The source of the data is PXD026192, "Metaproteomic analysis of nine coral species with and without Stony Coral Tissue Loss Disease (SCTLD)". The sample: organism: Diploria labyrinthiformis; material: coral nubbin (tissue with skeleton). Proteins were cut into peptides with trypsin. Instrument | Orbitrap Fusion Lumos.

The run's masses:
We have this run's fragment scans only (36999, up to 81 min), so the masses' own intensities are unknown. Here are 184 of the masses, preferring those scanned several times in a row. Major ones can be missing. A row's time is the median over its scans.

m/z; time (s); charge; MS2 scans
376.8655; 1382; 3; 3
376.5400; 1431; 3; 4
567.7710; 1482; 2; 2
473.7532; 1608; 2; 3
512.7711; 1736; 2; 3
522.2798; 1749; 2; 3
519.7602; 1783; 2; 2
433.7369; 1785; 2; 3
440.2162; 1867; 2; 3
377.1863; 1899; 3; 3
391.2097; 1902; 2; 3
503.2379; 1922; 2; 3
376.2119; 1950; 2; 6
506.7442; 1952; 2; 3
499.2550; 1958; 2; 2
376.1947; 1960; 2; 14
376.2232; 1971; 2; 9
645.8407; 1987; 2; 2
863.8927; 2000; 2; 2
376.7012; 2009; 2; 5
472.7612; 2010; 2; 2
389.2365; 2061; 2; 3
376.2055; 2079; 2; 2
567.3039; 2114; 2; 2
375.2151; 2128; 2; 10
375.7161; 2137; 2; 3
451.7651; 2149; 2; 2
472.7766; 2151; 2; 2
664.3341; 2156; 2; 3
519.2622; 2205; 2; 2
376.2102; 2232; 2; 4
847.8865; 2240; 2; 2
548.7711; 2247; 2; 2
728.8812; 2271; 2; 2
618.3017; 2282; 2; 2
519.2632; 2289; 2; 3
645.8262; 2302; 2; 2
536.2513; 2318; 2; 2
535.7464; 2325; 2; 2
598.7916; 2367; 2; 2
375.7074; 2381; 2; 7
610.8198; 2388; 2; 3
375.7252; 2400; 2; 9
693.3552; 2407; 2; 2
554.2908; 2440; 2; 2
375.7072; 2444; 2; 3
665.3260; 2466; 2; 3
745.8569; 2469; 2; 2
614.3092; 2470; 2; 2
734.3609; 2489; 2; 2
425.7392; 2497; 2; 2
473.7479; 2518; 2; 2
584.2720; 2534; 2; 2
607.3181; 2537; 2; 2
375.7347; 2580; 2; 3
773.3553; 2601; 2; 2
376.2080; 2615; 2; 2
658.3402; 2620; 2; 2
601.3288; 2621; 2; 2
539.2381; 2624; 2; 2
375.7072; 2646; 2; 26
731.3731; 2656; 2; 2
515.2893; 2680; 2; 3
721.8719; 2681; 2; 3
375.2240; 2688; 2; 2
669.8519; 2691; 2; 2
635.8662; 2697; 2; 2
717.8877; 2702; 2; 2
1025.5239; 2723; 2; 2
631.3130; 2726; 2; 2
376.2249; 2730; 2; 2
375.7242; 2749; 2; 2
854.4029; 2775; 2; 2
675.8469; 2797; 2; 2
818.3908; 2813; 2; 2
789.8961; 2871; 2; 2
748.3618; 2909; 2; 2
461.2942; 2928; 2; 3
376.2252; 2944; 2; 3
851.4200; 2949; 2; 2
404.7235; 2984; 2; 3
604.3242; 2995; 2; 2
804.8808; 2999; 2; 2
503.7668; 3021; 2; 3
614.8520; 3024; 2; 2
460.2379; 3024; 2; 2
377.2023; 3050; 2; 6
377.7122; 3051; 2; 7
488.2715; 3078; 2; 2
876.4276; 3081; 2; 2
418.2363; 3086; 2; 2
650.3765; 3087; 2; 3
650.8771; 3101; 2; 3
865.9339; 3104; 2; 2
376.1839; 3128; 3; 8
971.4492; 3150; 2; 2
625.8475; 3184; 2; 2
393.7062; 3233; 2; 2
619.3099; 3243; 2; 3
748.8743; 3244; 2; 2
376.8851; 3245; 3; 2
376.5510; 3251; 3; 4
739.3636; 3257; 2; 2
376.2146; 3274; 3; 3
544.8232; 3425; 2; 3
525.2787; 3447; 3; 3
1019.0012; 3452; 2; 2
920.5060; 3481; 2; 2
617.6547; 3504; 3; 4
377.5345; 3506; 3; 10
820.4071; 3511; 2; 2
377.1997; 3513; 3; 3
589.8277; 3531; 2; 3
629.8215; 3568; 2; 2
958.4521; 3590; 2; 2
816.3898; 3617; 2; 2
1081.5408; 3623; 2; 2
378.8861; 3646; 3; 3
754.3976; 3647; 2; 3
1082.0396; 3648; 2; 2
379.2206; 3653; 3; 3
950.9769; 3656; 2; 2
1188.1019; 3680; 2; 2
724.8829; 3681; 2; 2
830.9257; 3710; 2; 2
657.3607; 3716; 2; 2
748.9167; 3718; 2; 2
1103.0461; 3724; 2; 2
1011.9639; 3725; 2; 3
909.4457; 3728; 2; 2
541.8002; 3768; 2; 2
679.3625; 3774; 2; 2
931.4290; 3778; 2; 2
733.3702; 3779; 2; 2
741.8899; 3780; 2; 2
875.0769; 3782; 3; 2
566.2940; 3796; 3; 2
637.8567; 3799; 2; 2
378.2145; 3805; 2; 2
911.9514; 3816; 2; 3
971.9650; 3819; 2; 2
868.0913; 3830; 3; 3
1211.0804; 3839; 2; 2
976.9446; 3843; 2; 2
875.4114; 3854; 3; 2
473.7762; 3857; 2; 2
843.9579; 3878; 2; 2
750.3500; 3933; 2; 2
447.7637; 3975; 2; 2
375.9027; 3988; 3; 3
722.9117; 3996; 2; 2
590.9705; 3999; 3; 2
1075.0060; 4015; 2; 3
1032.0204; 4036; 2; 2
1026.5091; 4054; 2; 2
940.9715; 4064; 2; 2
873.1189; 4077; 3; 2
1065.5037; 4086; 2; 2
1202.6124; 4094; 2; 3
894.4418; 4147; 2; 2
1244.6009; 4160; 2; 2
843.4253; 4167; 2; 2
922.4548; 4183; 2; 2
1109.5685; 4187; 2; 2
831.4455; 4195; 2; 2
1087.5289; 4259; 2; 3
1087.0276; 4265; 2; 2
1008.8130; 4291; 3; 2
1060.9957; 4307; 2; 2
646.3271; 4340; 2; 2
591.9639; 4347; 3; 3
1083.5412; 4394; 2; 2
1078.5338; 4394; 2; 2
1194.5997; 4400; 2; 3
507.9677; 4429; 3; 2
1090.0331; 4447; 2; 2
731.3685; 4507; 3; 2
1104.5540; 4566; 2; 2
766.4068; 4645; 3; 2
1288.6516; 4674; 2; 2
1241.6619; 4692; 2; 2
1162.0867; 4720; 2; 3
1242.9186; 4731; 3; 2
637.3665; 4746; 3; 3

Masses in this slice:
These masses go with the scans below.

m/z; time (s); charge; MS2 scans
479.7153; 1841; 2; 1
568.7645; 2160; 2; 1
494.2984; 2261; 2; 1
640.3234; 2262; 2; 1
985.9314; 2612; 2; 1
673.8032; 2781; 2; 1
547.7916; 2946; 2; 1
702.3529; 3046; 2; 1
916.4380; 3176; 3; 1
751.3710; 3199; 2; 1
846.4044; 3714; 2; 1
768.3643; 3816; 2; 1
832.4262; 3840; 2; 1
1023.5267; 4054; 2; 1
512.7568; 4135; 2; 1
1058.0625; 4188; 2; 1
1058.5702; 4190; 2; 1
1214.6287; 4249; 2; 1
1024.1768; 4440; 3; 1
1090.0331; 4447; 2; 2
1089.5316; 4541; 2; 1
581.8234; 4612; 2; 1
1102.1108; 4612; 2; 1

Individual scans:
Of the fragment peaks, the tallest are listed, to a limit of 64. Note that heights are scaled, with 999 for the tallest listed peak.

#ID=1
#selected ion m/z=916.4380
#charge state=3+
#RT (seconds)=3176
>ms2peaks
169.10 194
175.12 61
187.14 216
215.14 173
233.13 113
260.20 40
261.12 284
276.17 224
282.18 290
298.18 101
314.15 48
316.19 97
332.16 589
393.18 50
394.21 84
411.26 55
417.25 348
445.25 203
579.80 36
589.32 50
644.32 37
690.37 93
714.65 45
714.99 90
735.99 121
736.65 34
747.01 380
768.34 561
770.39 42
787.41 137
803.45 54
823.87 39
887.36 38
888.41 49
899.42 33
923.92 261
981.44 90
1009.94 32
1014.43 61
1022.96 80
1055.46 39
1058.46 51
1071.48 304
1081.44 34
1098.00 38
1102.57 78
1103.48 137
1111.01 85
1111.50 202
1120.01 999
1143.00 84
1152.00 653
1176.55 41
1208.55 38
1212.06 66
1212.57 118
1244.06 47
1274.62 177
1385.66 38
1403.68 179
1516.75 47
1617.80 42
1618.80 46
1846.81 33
Fragment annotation:
175.12	y1
233.13	a2
261.12	b2
276.17	y2
282.18	PAL internal
314.15	b3-H2O
332.16	b3
417.25	a4
445.25	b4
770.39	b7
1103.48	y18 2+
1143.00	y19-H2O 2+
1152.00	y19 2+
1208.55	y20 2+
1244.06	y21 2+
Proposed sequence: YPALPPMDAEETEELEELREETR 90%

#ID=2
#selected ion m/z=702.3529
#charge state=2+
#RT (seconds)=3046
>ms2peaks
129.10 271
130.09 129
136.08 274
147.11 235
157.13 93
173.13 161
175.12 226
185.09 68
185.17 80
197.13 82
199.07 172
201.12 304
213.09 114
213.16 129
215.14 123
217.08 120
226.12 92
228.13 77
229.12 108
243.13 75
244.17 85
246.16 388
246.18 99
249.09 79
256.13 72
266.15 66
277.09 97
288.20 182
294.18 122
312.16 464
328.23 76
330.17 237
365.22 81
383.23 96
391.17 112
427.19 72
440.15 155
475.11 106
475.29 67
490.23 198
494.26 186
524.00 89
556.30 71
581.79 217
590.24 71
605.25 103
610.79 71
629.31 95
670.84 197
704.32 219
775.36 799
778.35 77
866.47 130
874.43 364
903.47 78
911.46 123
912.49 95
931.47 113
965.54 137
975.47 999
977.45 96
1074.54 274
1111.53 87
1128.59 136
Fragment annotation:
173.13	SL-CO internal
175.12	y1
185.17	LV-CO internal
199.07	b2-H2O
201.12	SL internal
213.16	LV internal
217.08	b2
246.16	y2
312.16	b3-H2O
330.17	b3
490.23	y4
629.31	y12-NH3 2+
704.32	y6
775.36	y7
874.43	y8
975.47	y9
1074.54	y10
Proposed sequence: ESLVTVAVDEDAR 90%

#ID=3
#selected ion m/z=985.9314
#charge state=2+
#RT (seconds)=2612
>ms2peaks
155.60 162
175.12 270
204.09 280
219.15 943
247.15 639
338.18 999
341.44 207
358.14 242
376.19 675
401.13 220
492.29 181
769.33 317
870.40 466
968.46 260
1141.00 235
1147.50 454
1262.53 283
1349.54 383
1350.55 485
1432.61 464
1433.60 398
Fragment annotation:
175.12	y1
219.15	a2
247.15	b2
338.18	y2
376.19	b3
769.33	y6
870.40	y7
1147.50	y9
1262.53	y10
1349.54	y11
1350.55	y11 M+1
1432.61	y12-CH4SO
Proposed sequence: FVEVM[Oxidation]SDYNTTQSDYR 99%

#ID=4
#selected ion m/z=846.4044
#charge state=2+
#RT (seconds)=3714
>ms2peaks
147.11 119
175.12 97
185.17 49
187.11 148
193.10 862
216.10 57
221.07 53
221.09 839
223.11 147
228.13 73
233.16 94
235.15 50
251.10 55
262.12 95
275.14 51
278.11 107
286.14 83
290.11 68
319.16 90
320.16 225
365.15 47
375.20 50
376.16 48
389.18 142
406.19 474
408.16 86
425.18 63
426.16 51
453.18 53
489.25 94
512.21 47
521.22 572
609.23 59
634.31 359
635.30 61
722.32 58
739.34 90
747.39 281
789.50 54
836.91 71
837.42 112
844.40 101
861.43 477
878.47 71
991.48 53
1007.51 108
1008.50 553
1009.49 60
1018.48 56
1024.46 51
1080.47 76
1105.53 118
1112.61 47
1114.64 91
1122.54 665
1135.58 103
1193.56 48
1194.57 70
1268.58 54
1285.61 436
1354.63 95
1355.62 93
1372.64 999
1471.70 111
Fragment annotation:
147.11	y1
187.11	VS internal
193.10	a2
221.09	b2
223.11	SY-CO internal
228.13	NL internal
251.10	SY internal
262.12	NF internal
278.11	YN internal
319.16	y3
320.16	b3
365.15	SYN internal
375.20	FNL internal
376.16	NFN internal
389.18	b4-H2O
406.19	y4
425.18	YNF internal
489.25	NFNL internal
512.21	SYNF internal
521.22	y5
634.31	y6
747.39	y7
844.40	y8-NH3
861.43	y8
991.48	y9-NH3
1008.50	y9
1105.53	y10-NH3
1122.54	y10
1285.61	y11
1354.63	y12-H2O
1355.62	b12-H2O
1372.64	y12
1471.70	y13
Proposed sequence: GYVSYNFNLIDSGDK 99%

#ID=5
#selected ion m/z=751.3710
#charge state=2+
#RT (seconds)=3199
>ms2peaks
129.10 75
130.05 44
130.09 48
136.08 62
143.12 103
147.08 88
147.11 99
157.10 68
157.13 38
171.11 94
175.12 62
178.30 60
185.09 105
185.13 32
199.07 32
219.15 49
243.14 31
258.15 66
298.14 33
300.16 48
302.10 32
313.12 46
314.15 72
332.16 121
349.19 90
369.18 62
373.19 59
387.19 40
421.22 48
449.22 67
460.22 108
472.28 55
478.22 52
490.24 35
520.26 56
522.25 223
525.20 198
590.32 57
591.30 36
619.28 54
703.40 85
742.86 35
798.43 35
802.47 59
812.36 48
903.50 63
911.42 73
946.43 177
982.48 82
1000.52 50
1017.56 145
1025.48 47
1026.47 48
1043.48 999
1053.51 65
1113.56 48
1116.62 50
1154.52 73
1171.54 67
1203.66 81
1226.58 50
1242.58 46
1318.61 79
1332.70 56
Fragment annotation:
129.10	y1-H2O
130.09	y1-NH3
136.08	imm(Y)
147.11	y1
258.15	y2-H2O
421.22	a4
449.22	b4
478.22	y4
520.26	b5
591.30	y5
742.86	p-NH3 2+
812.36	b7
911.42	b8
982.48	y8
1053.51	y9
1226.58	b11
Proposed sequence: [Gln->pyro-Glu]-QISHAYEVLSDEK 90%

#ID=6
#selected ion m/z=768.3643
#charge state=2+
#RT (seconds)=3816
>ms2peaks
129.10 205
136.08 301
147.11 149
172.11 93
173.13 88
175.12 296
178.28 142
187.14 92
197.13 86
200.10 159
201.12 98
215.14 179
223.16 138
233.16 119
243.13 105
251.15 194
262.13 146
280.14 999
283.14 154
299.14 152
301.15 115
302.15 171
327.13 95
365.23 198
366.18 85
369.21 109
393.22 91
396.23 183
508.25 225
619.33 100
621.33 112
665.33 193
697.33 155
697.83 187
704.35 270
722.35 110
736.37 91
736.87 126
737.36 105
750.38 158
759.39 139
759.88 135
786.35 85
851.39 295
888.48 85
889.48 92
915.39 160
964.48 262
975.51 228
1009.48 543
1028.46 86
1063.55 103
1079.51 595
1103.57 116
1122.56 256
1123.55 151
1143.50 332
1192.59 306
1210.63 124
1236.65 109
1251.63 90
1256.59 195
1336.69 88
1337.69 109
Fragment annotation:
175.12	y1
262.13	b3-H2O
280.14	b3
366.18	HLD internal
393.22	b4
508.25	b5
621.33	b6
665.33	y11-CH4SO 2+
697.33	y11 2+
697.83	y11 2+ M+1
722.35	y6-CH4SO
750.38	b7
786.35	y6
851.39	y7-CH4SO
915.39	y7
964.48	y8-CH4SO
1028.46	y8
1079.51	y9-CH4SO
1143.50	y9
1192.59	y10-CH4SO
1256.59	y10
Proposed sequence: AAHLDIETFTM[Oxidation]DR 99%

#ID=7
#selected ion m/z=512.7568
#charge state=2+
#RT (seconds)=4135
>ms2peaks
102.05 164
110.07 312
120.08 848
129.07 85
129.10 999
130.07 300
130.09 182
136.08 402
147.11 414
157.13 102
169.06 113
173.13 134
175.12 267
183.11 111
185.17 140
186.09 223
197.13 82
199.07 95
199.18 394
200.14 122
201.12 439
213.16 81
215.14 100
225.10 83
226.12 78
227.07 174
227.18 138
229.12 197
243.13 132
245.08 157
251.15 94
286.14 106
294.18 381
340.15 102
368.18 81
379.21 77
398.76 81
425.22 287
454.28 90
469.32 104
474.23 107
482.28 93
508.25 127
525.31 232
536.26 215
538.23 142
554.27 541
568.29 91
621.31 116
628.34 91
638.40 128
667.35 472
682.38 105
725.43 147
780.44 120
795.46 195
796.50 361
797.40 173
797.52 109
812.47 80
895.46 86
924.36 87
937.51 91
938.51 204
Fragment annotation:
102.05	a1
120.08	imm(F)
129.10	y1-H2O
130.09	y1-NH3
147.11	y1
227.07	b2-H2O
245.08	b2
294.18	y2
340.15	b3-H2O
425.22	y3
536.26	y4-H2O
554.27	y4
667.35	y5
780.44	y6
895.46	y7
Proposed sequence: EDLLEMFK 99%

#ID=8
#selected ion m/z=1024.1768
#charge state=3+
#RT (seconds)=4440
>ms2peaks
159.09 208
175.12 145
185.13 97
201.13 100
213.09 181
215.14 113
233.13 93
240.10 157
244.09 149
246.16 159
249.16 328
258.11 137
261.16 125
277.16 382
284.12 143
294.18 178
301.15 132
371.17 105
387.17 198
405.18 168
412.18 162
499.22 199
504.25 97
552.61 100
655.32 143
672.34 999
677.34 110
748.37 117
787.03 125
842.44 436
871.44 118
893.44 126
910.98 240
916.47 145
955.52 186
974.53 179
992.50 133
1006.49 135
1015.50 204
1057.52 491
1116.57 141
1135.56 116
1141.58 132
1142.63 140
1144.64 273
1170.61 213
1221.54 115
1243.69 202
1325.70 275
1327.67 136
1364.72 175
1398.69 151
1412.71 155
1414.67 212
Fragment annotation:
159.09	imm(W)
240.10	b2-H2O
258.11	b2
284.12	PDA internal
387.17	b3-H2O
405.18	b3
412.18	PDAQ internal
499.22	PDAQS internal
672.34	y6
842.44	y8
955.52	y9
1141.58	y10
1325.70	y12
1412.71	y13
Proposed sequence: EQFLQWTEALPDAQSPSWLGLPNNAEK with an M+1 precursor 85% / other 15%

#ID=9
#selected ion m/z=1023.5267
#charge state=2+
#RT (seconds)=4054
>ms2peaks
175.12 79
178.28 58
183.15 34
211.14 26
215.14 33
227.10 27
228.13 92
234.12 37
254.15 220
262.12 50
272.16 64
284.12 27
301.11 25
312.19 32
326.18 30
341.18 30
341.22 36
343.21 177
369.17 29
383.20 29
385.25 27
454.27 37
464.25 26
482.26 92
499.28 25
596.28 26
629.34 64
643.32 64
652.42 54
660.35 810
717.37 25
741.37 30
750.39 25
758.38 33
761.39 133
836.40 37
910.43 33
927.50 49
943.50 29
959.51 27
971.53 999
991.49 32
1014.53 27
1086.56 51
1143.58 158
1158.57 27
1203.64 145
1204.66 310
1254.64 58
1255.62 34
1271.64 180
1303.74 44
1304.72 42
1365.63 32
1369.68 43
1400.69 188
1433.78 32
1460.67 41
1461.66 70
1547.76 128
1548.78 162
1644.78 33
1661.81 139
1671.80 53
Fragment annotation:
175.12	y1
183.15	PL-CO internal
211.14	PL internal
215.14	TL internal
228.13	LN internal
234.12	NF-CO internal
254.15	b3-H2O
262.12	NF internal
272.16	b3
301.11	QGD internal
312.19	PLT internal
326.18	y3-NH3
341.22	LLN internal
343.21	y3
383.20	GDPL internal
385.25	b4
482.26	b5-NH3
629.34	b6-NH3
643.32	y6-NH3
660.35	y6
758.38	b7-NH3
761.39	y7
971.53	y9
1086.56	y10
1143.58	y11
1271.64	y12
1400.69	y13
1547.76	y14
1644.78	y15-NH3
1661.81	y15
Proposed sequence: GTLLNFEQGDPLTPGYPAR 99%

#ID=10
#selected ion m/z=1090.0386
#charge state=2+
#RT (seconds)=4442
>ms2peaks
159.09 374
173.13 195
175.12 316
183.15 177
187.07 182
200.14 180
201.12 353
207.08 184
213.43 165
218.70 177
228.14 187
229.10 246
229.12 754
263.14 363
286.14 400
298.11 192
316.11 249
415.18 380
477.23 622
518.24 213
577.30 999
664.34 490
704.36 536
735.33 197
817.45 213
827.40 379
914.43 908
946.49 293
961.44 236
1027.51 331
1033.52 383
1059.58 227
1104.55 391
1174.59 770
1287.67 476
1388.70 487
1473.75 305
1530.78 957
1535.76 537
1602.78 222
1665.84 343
Fragment annotation:
201.12	a2
228.14	GGL internal
229.12	b2
286.14	b3
298.11	EGE-H2O internal
316.11	EGE internal
415.18	b4
477.23	y5
704.36	y7
817.45	y8
946.49	y9
961.44	b10
1033.52	y10
1104.55	y11
1388.70	y15
1535.76	y16
Proposed sequence: VEGEVEFGGGLASELNIGDGTK with an M+1 precursor 99%

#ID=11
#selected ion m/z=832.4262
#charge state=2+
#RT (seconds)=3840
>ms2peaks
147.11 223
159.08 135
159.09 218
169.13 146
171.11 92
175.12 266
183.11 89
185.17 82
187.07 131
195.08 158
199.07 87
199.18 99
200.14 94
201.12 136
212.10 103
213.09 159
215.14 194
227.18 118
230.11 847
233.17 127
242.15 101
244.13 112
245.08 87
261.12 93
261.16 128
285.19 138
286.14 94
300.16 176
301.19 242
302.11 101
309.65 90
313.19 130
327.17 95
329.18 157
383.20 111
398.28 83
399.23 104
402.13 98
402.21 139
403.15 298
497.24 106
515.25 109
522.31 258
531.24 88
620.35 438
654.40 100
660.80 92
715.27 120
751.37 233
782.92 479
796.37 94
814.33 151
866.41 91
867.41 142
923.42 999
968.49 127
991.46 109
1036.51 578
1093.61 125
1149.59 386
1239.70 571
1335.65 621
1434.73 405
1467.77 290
Fragment annotation:
159.08	GE-CO internal
171.11	IG internal
175.12	y1
187.07	GE internal
199.18	LI-CO internal
212.10	b2-H2O
213.09	b2-NH3
227.18	LI internal
230.11	b2
233.17	LF-CO internal
261.16	LF internal
286.14	VGE internal
300.16	GEL internal
301.19	a3
329.18	b3
399.23	VGEL internal
402.13	GDND internal
497.24	b5-H2O
515.25	b5
522.31	y4
751.37	y6
866.41	y7
923.42	y8
1036.51	y9
1149.59	y10
1335.65	y12
1434.73	y13
Proposed sequence: TQVGELIGDNDLFSR 99%

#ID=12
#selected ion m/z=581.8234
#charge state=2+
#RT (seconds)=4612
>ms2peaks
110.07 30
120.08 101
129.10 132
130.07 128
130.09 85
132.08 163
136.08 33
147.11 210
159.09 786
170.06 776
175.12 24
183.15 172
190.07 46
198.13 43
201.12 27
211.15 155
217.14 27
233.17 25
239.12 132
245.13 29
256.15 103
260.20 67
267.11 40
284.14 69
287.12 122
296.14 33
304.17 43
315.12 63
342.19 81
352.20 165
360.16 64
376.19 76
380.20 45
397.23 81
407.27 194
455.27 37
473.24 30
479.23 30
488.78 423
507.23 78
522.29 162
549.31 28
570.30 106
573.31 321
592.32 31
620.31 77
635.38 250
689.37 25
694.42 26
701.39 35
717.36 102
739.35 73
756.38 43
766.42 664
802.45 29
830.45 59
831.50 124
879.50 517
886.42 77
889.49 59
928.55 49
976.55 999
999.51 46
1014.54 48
Fragment annotation:
120.08	imm(F)
129.10	y1-H2O
130.09	y1-NH3
147.11	y1
159.09	imm(W)
183.15	PL-CO internal
211.15	PL internal
217.14	LM-CO internal
245.13	LM internal
256.15	a2
260.20	y2
284.14	b2
342.19	PLM internal
360.16	MLN[Deamidated] internal
376.19	LN[Deamidated]F internal
397.23	b3
407.27	y3
455.27	PLML internal
473.24	LMLN[Deamidated] internal
488.78	y8 2+
507.23	MLN[Deamidated]F internal
522.29	y4
570.30	PLMLN[Deamidated] internal
573.31	p-NH3 2+
635.38	y5
717.36	PLMLN[Deamidated]F internal
739.35	b6-NH3
756.38	b6
766.42	y6
879.50	y7
886.42	b7-NH3
976.55	y8
999.51	b8-NH3
Proposed sequence: WPLMLN[Deamidated]FLK 99%

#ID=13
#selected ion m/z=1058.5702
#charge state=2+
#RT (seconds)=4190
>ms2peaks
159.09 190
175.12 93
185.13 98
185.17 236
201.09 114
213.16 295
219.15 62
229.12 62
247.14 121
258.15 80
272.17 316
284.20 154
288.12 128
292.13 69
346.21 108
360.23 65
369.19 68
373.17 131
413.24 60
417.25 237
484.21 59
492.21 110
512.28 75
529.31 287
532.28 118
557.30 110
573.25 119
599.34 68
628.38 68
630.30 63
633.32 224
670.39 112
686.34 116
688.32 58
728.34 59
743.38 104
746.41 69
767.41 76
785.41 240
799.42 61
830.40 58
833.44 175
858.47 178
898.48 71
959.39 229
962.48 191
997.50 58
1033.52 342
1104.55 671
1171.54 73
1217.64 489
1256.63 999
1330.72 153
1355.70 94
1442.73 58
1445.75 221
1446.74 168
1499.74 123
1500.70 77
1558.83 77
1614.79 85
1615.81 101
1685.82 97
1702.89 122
Fragment annotation:
185.13	LA internal
185.17	a2
201.09	AE internal
213.16	b2
229.12	LD internal
258.15	y2-NH3
284.20	b3
288.12	AES internal
346.21	y3
373.17	SGLD internal
413.24	b4
417.25	y4
532.28	y5
557.30	b6
633.32	y6
746.41	y7
767.41	b8-H2O
785.41	b8
799.42	y16-H2O 2+
833.44	y8
898.48	b9
962.48	y9
1033.52	y10
1104.55	y11
1217.64	y12
1330.72	y13
1445.75	y14
1558.83	y15
1702.89	y17
Proposed sequence: VLAESGLDIIAAESLTDAAQK with an M+1 precursor 99%

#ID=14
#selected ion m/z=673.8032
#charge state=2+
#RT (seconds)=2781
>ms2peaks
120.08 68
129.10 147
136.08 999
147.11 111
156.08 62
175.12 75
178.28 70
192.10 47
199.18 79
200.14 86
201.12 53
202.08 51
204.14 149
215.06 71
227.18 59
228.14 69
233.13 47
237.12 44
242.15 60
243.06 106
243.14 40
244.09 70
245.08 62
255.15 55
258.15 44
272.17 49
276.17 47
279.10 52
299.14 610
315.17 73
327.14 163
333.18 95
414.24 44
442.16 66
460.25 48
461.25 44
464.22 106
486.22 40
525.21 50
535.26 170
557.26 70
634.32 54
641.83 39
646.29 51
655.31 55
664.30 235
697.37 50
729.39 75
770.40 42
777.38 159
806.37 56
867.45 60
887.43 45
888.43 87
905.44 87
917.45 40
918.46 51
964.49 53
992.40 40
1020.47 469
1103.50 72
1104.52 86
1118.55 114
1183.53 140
Fragment annotation:
129.10	y1-H2O
136.08	imm(Y)
147.11	y1
204.14	y2
242.15	QL internal
243.14	LE internal
244.09	DQ internal
279.10	YD internal
299.14	a2
315.17	y3-H2O
327.14	b2
333.18	y3
442.16	b3
464.22	y4
486.22	DQLE internal
535.26	y5
646.29	y6-H2O
664.30	y6
777.38	y7
887.43	y8-H2O
905.44	y8
1020.47	y9
1183.53	y10
Proposed sequence: YYDQLEAMEGK 99%

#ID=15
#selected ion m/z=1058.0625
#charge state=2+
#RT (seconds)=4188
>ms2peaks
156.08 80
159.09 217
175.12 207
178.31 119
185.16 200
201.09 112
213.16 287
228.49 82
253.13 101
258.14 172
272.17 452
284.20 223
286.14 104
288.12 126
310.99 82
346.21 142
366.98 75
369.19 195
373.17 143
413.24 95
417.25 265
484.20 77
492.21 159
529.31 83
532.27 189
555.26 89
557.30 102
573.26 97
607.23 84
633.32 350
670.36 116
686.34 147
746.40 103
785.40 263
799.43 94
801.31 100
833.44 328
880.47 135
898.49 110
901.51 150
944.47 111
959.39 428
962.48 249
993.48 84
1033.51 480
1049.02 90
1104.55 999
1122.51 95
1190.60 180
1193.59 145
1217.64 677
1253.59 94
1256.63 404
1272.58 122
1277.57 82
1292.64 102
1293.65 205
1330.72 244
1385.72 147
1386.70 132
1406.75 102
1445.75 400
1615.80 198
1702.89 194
Fragment annotation:
185.16	a2
201.09	AE internal
213.16	b2
258.14	y2-NH3
284.20	b3
286.14	GLD internal
346.21	y3
373.17	SGLD internal
413.24	b4
417.25	y4
532.27	y5
557.30	b6
633.32	y6
746.40	y7
785.40	b8
799.43	y16-H2O 2+
833.44	y8
880.47	b9-H2O
898.49	b9
944.47	y9-H2O
962.48	y9
1033.51	y10
1104.55	y11
1217.64	y12
1330.72	y13
1445.75	y14
1702.89	y17
Proposed sequence: VLAESGLDIIAAESLTDAAQK 90%

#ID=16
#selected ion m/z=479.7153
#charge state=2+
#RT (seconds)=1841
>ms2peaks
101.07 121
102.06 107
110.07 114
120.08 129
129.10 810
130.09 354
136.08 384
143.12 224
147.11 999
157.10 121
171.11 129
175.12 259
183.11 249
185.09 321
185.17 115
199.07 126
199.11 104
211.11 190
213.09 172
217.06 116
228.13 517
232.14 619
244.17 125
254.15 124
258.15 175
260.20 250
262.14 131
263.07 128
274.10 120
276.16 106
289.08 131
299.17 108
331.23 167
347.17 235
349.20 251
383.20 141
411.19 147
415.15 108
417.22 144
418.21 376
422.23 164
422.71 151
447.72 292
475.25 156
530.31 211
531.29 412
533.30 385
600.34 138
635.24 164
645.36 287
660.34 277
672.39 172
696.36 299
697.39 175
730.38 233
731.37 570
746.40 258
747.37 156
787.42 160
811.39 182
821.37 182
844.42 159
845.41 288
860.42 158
Fragment annotation:
129.10	y1-H2O
130.09	y1-NH3
136.08	imm(Y)
147.11	y1
199.07	b2-CH4SO
258.15	y5-H2O 2+
260.20	y2
263.07	b2
274.10	SDA internal
331.23	y3
447.72	p-CH4SO 2+
533.30	y5
635.24	b6-CH4SO
696.36	y6
811.39	y7
Proposed sequence: M[Oxidation]N[Deamidated]YSDAIK 99%

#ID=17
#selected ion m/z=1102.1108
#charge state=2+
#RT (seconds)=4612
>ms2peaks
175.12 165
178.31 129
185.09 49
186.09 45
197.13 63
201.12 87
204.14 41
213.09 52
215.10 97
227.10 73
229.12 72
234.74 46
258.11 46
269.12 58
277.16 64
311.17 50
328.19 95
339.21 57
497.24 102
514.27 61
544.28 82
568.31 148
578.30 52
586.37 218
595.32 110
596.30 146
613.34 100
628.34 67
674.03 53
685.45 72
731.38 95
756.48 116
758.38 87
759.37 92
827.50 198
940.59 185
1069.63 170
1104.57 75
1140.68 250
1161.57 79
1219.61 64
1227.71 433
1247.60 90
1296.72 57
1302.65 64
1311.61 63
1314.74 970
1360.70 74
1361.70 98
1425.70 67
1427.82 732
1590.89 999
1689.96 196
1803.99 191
Fragment annotation:
175.12	y1
186.09	AN internal
201.12	LS internal
277.16	YL internal
311.17	b4-H2O
497.24	b6-NH3
586.37	y6
595.32	b7-H2O
596.30	b7-NH3
613.34	b7
756.48	y8
758.38	b8-H2O
759.37	b8-NH3
827.50	y9
940.59	y10
1069.63	y11
1140.68	y12
1227.71	y13
1296.72	y14-H2O
1314.74	y14
1427.82	y15
1590.89	y16
1689.96	y17
1803.99	y18
Proposed sequence: LGTGANVYLSSAELAAVGAILGR 99%

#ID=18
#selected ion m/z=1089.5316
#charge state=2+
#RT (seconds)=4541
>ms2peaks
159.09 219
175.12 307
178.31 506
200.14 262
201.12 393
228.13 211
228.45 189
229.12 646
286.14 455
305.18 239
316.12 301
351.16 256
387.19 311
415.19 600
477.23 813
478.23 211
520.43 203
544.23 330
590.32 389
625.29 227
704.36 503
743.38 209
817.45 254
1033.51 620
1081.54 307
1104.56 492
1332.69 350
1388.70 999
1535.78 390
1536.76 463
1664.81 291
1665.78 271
Fragment annotation:
200.14	LN-CO internal
201.12	a2
228.13	LN internal
229.12	b2
286.14	b3
305.18	y3
316.12	EGE internal
415.19	b4
477.23	y5
590.32	y6
625.29	b6-H2O
704.36	y7
817.45	y8
1033.51	y10
1104.56	y11
1388.70	y15
1535.78	y16
1664.81	y17
Proposed sequence: VEGEVEFGGGLASELNIGDGTK 90%

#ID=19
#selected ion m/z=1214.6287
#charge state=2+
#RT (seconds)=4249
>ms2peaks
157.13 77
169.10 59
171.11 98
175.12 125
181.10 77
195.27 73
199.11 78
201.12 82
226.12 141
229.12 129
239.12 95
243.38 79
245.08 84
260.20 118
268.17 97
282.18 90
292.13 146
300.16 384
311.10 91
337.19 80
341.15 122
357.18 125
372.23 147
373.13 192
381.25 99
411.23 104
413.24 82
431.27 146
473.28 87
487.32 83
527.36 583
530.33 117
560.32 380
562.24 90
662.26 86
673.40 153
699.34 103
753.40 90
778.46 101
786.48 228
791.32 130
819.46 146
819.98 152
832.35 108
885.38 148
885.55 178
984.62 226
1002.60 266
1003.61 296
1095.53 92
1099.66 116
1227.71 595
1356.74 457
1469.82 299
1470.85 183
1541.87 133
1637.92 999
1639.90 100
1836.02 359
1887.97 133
Fragment annotation:
169.10	PA internal
171.11	VA internal
175.12	y1
181.10	PT-H2O internal
199.11	PT internal
201.12	IS internal
245.08	ED internal
282.18	PAL internal
292.13	b3
300.16	LEG internal
373.13	AGED internal
411.23	PALE internal
473.28	y5
560.32	y6
673.40	y7
786.48	y8
791.32	b8
819.46	y17 2+
885.55	y9
984.62	y10
1099.66	y11
1227.71	y13
1356.74	y14
1469.82	y15
1637.92	y17
1836.02	y19
Proposed sequence: GYAGEDPTPALEGADVVLISAGVAR 99%

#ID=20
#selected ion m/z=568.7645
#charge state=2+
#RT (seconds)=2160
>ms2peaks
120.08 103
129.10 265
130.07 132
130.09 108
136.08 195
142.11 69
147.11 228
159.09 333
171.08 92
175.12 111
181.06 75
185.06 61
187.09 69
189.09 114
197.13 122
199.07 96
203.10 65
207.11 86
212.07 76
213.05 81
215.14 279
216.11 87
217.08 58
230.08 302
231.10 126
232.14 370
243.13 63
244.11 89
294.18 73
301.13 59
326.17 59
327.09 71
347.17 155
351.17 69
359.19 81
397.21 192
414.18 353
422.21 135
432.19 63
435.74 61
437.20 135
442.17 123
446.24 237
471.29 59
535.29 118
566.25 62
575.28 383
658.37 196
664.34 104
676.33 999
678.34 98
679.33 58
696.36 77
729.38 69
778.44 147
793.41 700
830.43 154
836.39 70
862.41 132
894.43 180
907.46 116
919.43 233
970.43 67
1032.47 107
Fragment annotation:
120.08	imm(F)
129.10	y1-H2O
130.09	y1-NH3
147.11	y1
212.07	b2-H2O
213.05	b2-NH3
230.08	b2
327.09	b3-NH3
397.21	y7 2+
678.34	y6-H2O
679.33	y6-NH3
696.36	y6
793.41	y7
907.46	y8
Proposed sequence: DNNPESSFVK 90%

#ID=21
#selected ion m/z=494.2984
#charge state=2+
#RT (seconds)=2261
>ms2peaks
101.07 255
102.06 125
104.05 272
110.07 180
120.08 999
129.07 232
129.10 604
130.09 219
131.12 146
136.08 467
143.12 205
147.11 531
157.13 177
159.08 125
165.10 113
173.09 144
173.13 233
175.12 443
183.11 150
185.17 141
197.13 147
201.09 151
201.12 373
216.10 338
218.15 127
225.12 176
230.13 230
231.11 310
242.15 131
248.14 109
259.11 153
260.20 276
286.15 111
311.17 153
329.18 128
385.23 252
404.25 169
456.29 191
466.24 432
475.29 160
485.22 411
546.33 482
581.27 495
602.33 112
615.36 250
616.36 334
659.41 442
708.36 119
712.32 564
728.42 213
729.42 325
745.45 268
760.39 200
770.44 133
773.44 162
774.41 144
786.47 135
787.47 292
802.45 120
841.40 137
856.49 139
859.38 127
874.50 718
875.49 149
Fragment annotation:
101.07	imm(Q)
129.10	y1-H2O
130.09	y1-NH3
147.11	y1
173.13	a2
183.11	b2-H2O
201.12	b2
216.10	ASG internal
260.20	y2
311.17	b3-H2O
329.18	b3
385.23	y8-H2O 2+
404.25	y4
475.29	y5
546.33	y6
659.41	y7
770.44	y8-NH3
787.47	y8
856.49	y9-H2O
874.50	y9
Proposed sequence: ISQLAASGLK 99%

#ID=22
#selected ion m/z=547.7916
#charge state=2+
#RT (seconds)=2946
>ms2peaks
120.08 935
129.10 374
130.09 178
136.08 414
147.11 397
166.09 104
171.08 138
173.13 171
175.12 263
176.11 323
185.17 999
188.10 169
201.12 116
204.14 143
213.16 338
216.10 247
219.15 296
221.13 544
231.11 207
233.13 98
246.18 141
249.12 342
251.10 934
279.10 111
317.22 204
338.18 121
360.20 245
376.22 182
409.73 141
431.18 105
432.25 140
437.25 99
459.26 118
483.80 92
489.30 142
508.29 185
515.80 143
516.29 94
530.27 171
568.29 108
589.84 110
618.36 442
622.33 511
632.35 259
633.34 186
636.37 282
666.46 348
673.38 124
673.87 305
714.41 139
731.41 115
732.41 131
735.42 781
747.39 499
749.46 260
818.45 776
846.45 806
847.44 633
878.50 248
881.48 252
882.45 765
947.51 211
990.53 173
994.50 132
Fragment annotation:
120.08	imm(F)
129.10	y1-H2O
130.09	y1-NH3
147.11	y1
204.14	y2
221.13	a2
231.11	b2-H2O
249.12	b2
317.22	y3
431.18	DTVD internal
432.25	y4
747.39	y7
846.45	y8
947.51	y9
Proposed sequence: FTVDTVDIGK 99%

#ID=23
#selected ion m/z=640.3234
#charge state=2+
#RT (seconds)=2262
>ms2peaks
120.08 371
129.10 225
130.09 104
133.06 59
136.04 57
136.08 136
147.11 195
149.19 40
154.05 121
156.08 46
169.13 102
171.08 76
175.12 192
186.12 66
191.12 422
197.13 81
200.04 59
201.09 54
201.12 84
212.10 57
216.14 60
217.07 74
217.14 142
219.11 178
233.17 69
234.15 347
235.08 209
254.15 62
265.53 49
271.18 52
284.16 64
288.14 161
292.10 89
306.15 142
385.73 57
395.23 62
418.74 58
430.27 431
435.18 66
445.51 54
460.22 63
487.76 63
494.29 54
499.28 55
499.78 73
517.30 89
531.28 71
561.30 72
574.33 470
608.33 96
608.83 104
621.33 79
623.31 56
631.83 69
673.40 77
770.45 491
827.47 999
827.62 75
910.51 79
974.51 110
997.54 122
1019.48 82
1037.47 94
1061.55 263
Fragment annotation:
120.08	imm(F)
129.10	y1-H2O
130.09	y1-NH3
147.11	y1
169.13	PV-CO internal
191.12	a2
197.13	PV internal
216.14	y2-H2O
217.07	SM[Oxidation]-H2O internal
219.11	b2
234.15	y2
235.08	SM[Oxidation] internal
254.15	GPV internal
284.16	SPV internal
288.14	b3-H2O
292.10	SM[Oxidation]G internal
306.15	b3
385.73	y8 2+
430.27	y4
435.18	b4-H2O
487.76	y10 2+
499.28	y5-H2O
517.30	y5
531.28	y11 2+
574.33	y6
608.33	p-CH4SO 2+
608.83	p-CH4SO 2+ M+1
631.83	p-NH3 2+
673.40	y7
770.45	y8
827.47	y9
910.51	y10-CH4SO
974.51	y10
997.54	y11-CH4SO
1061.55	y11
Proposed sequence: AFSM[Oxidation]GPVGSPVSK 99%

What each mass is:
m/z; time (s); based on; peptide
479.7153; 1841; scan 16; M[Oxidation]N[Deamidated]YSDAIK
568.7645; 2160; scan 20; DNNPESSFVK
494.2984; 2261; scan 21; ISQLAASGLK
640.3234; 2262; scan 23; AFSM[Oxidation]GPVGSPVSK
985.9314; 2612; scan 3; FVEVM[Oxidation]SDYNTTQSDYR
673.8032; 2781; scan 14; YYDQLEAMEGK
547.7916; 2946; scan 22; FTVDTVDIGK
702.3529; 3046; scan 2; ESLVTVAVDEDAR
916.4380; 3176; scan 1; YPALPPMDAEETEELEELREETR
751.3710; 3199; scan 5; [Gln->pyro-Glu]-QISHAYEVLSDEK
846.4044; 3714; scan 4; GYVSYNFNLIDSGDK
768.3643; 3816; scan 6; AAHLDIETFTM[Oxidation]DR
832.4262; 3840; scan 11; TQVGELIGDNDLFSR
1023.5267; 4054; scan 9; GTLLNFEQGDPLTPGYPAR
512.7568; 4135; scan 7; EDLLEMFK
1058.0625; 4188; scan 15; VLAESGLDIIAAESLTDAAQK
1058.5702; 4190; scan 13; VLAESGLDIIAAESLTDAAQK with an M+1 precursor
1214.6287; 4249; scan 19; GYAGEDPTPALEGADVVLISAGVAR
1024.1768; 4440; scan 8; EQFLQWTEALPDAQSPSWLGLPNNAEK with an M+1 precursor
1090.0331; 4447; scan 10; VEGEVEFGGGLASELNIGDGTK with an M+1 precursor
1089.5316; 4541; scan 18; VEGEVEFGGGLASELNIGDGTK
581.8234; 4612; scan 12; WPLMLN[Deamidated]FLK
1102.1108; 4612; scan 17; LGTGANVYLSSAELAAVGAILGR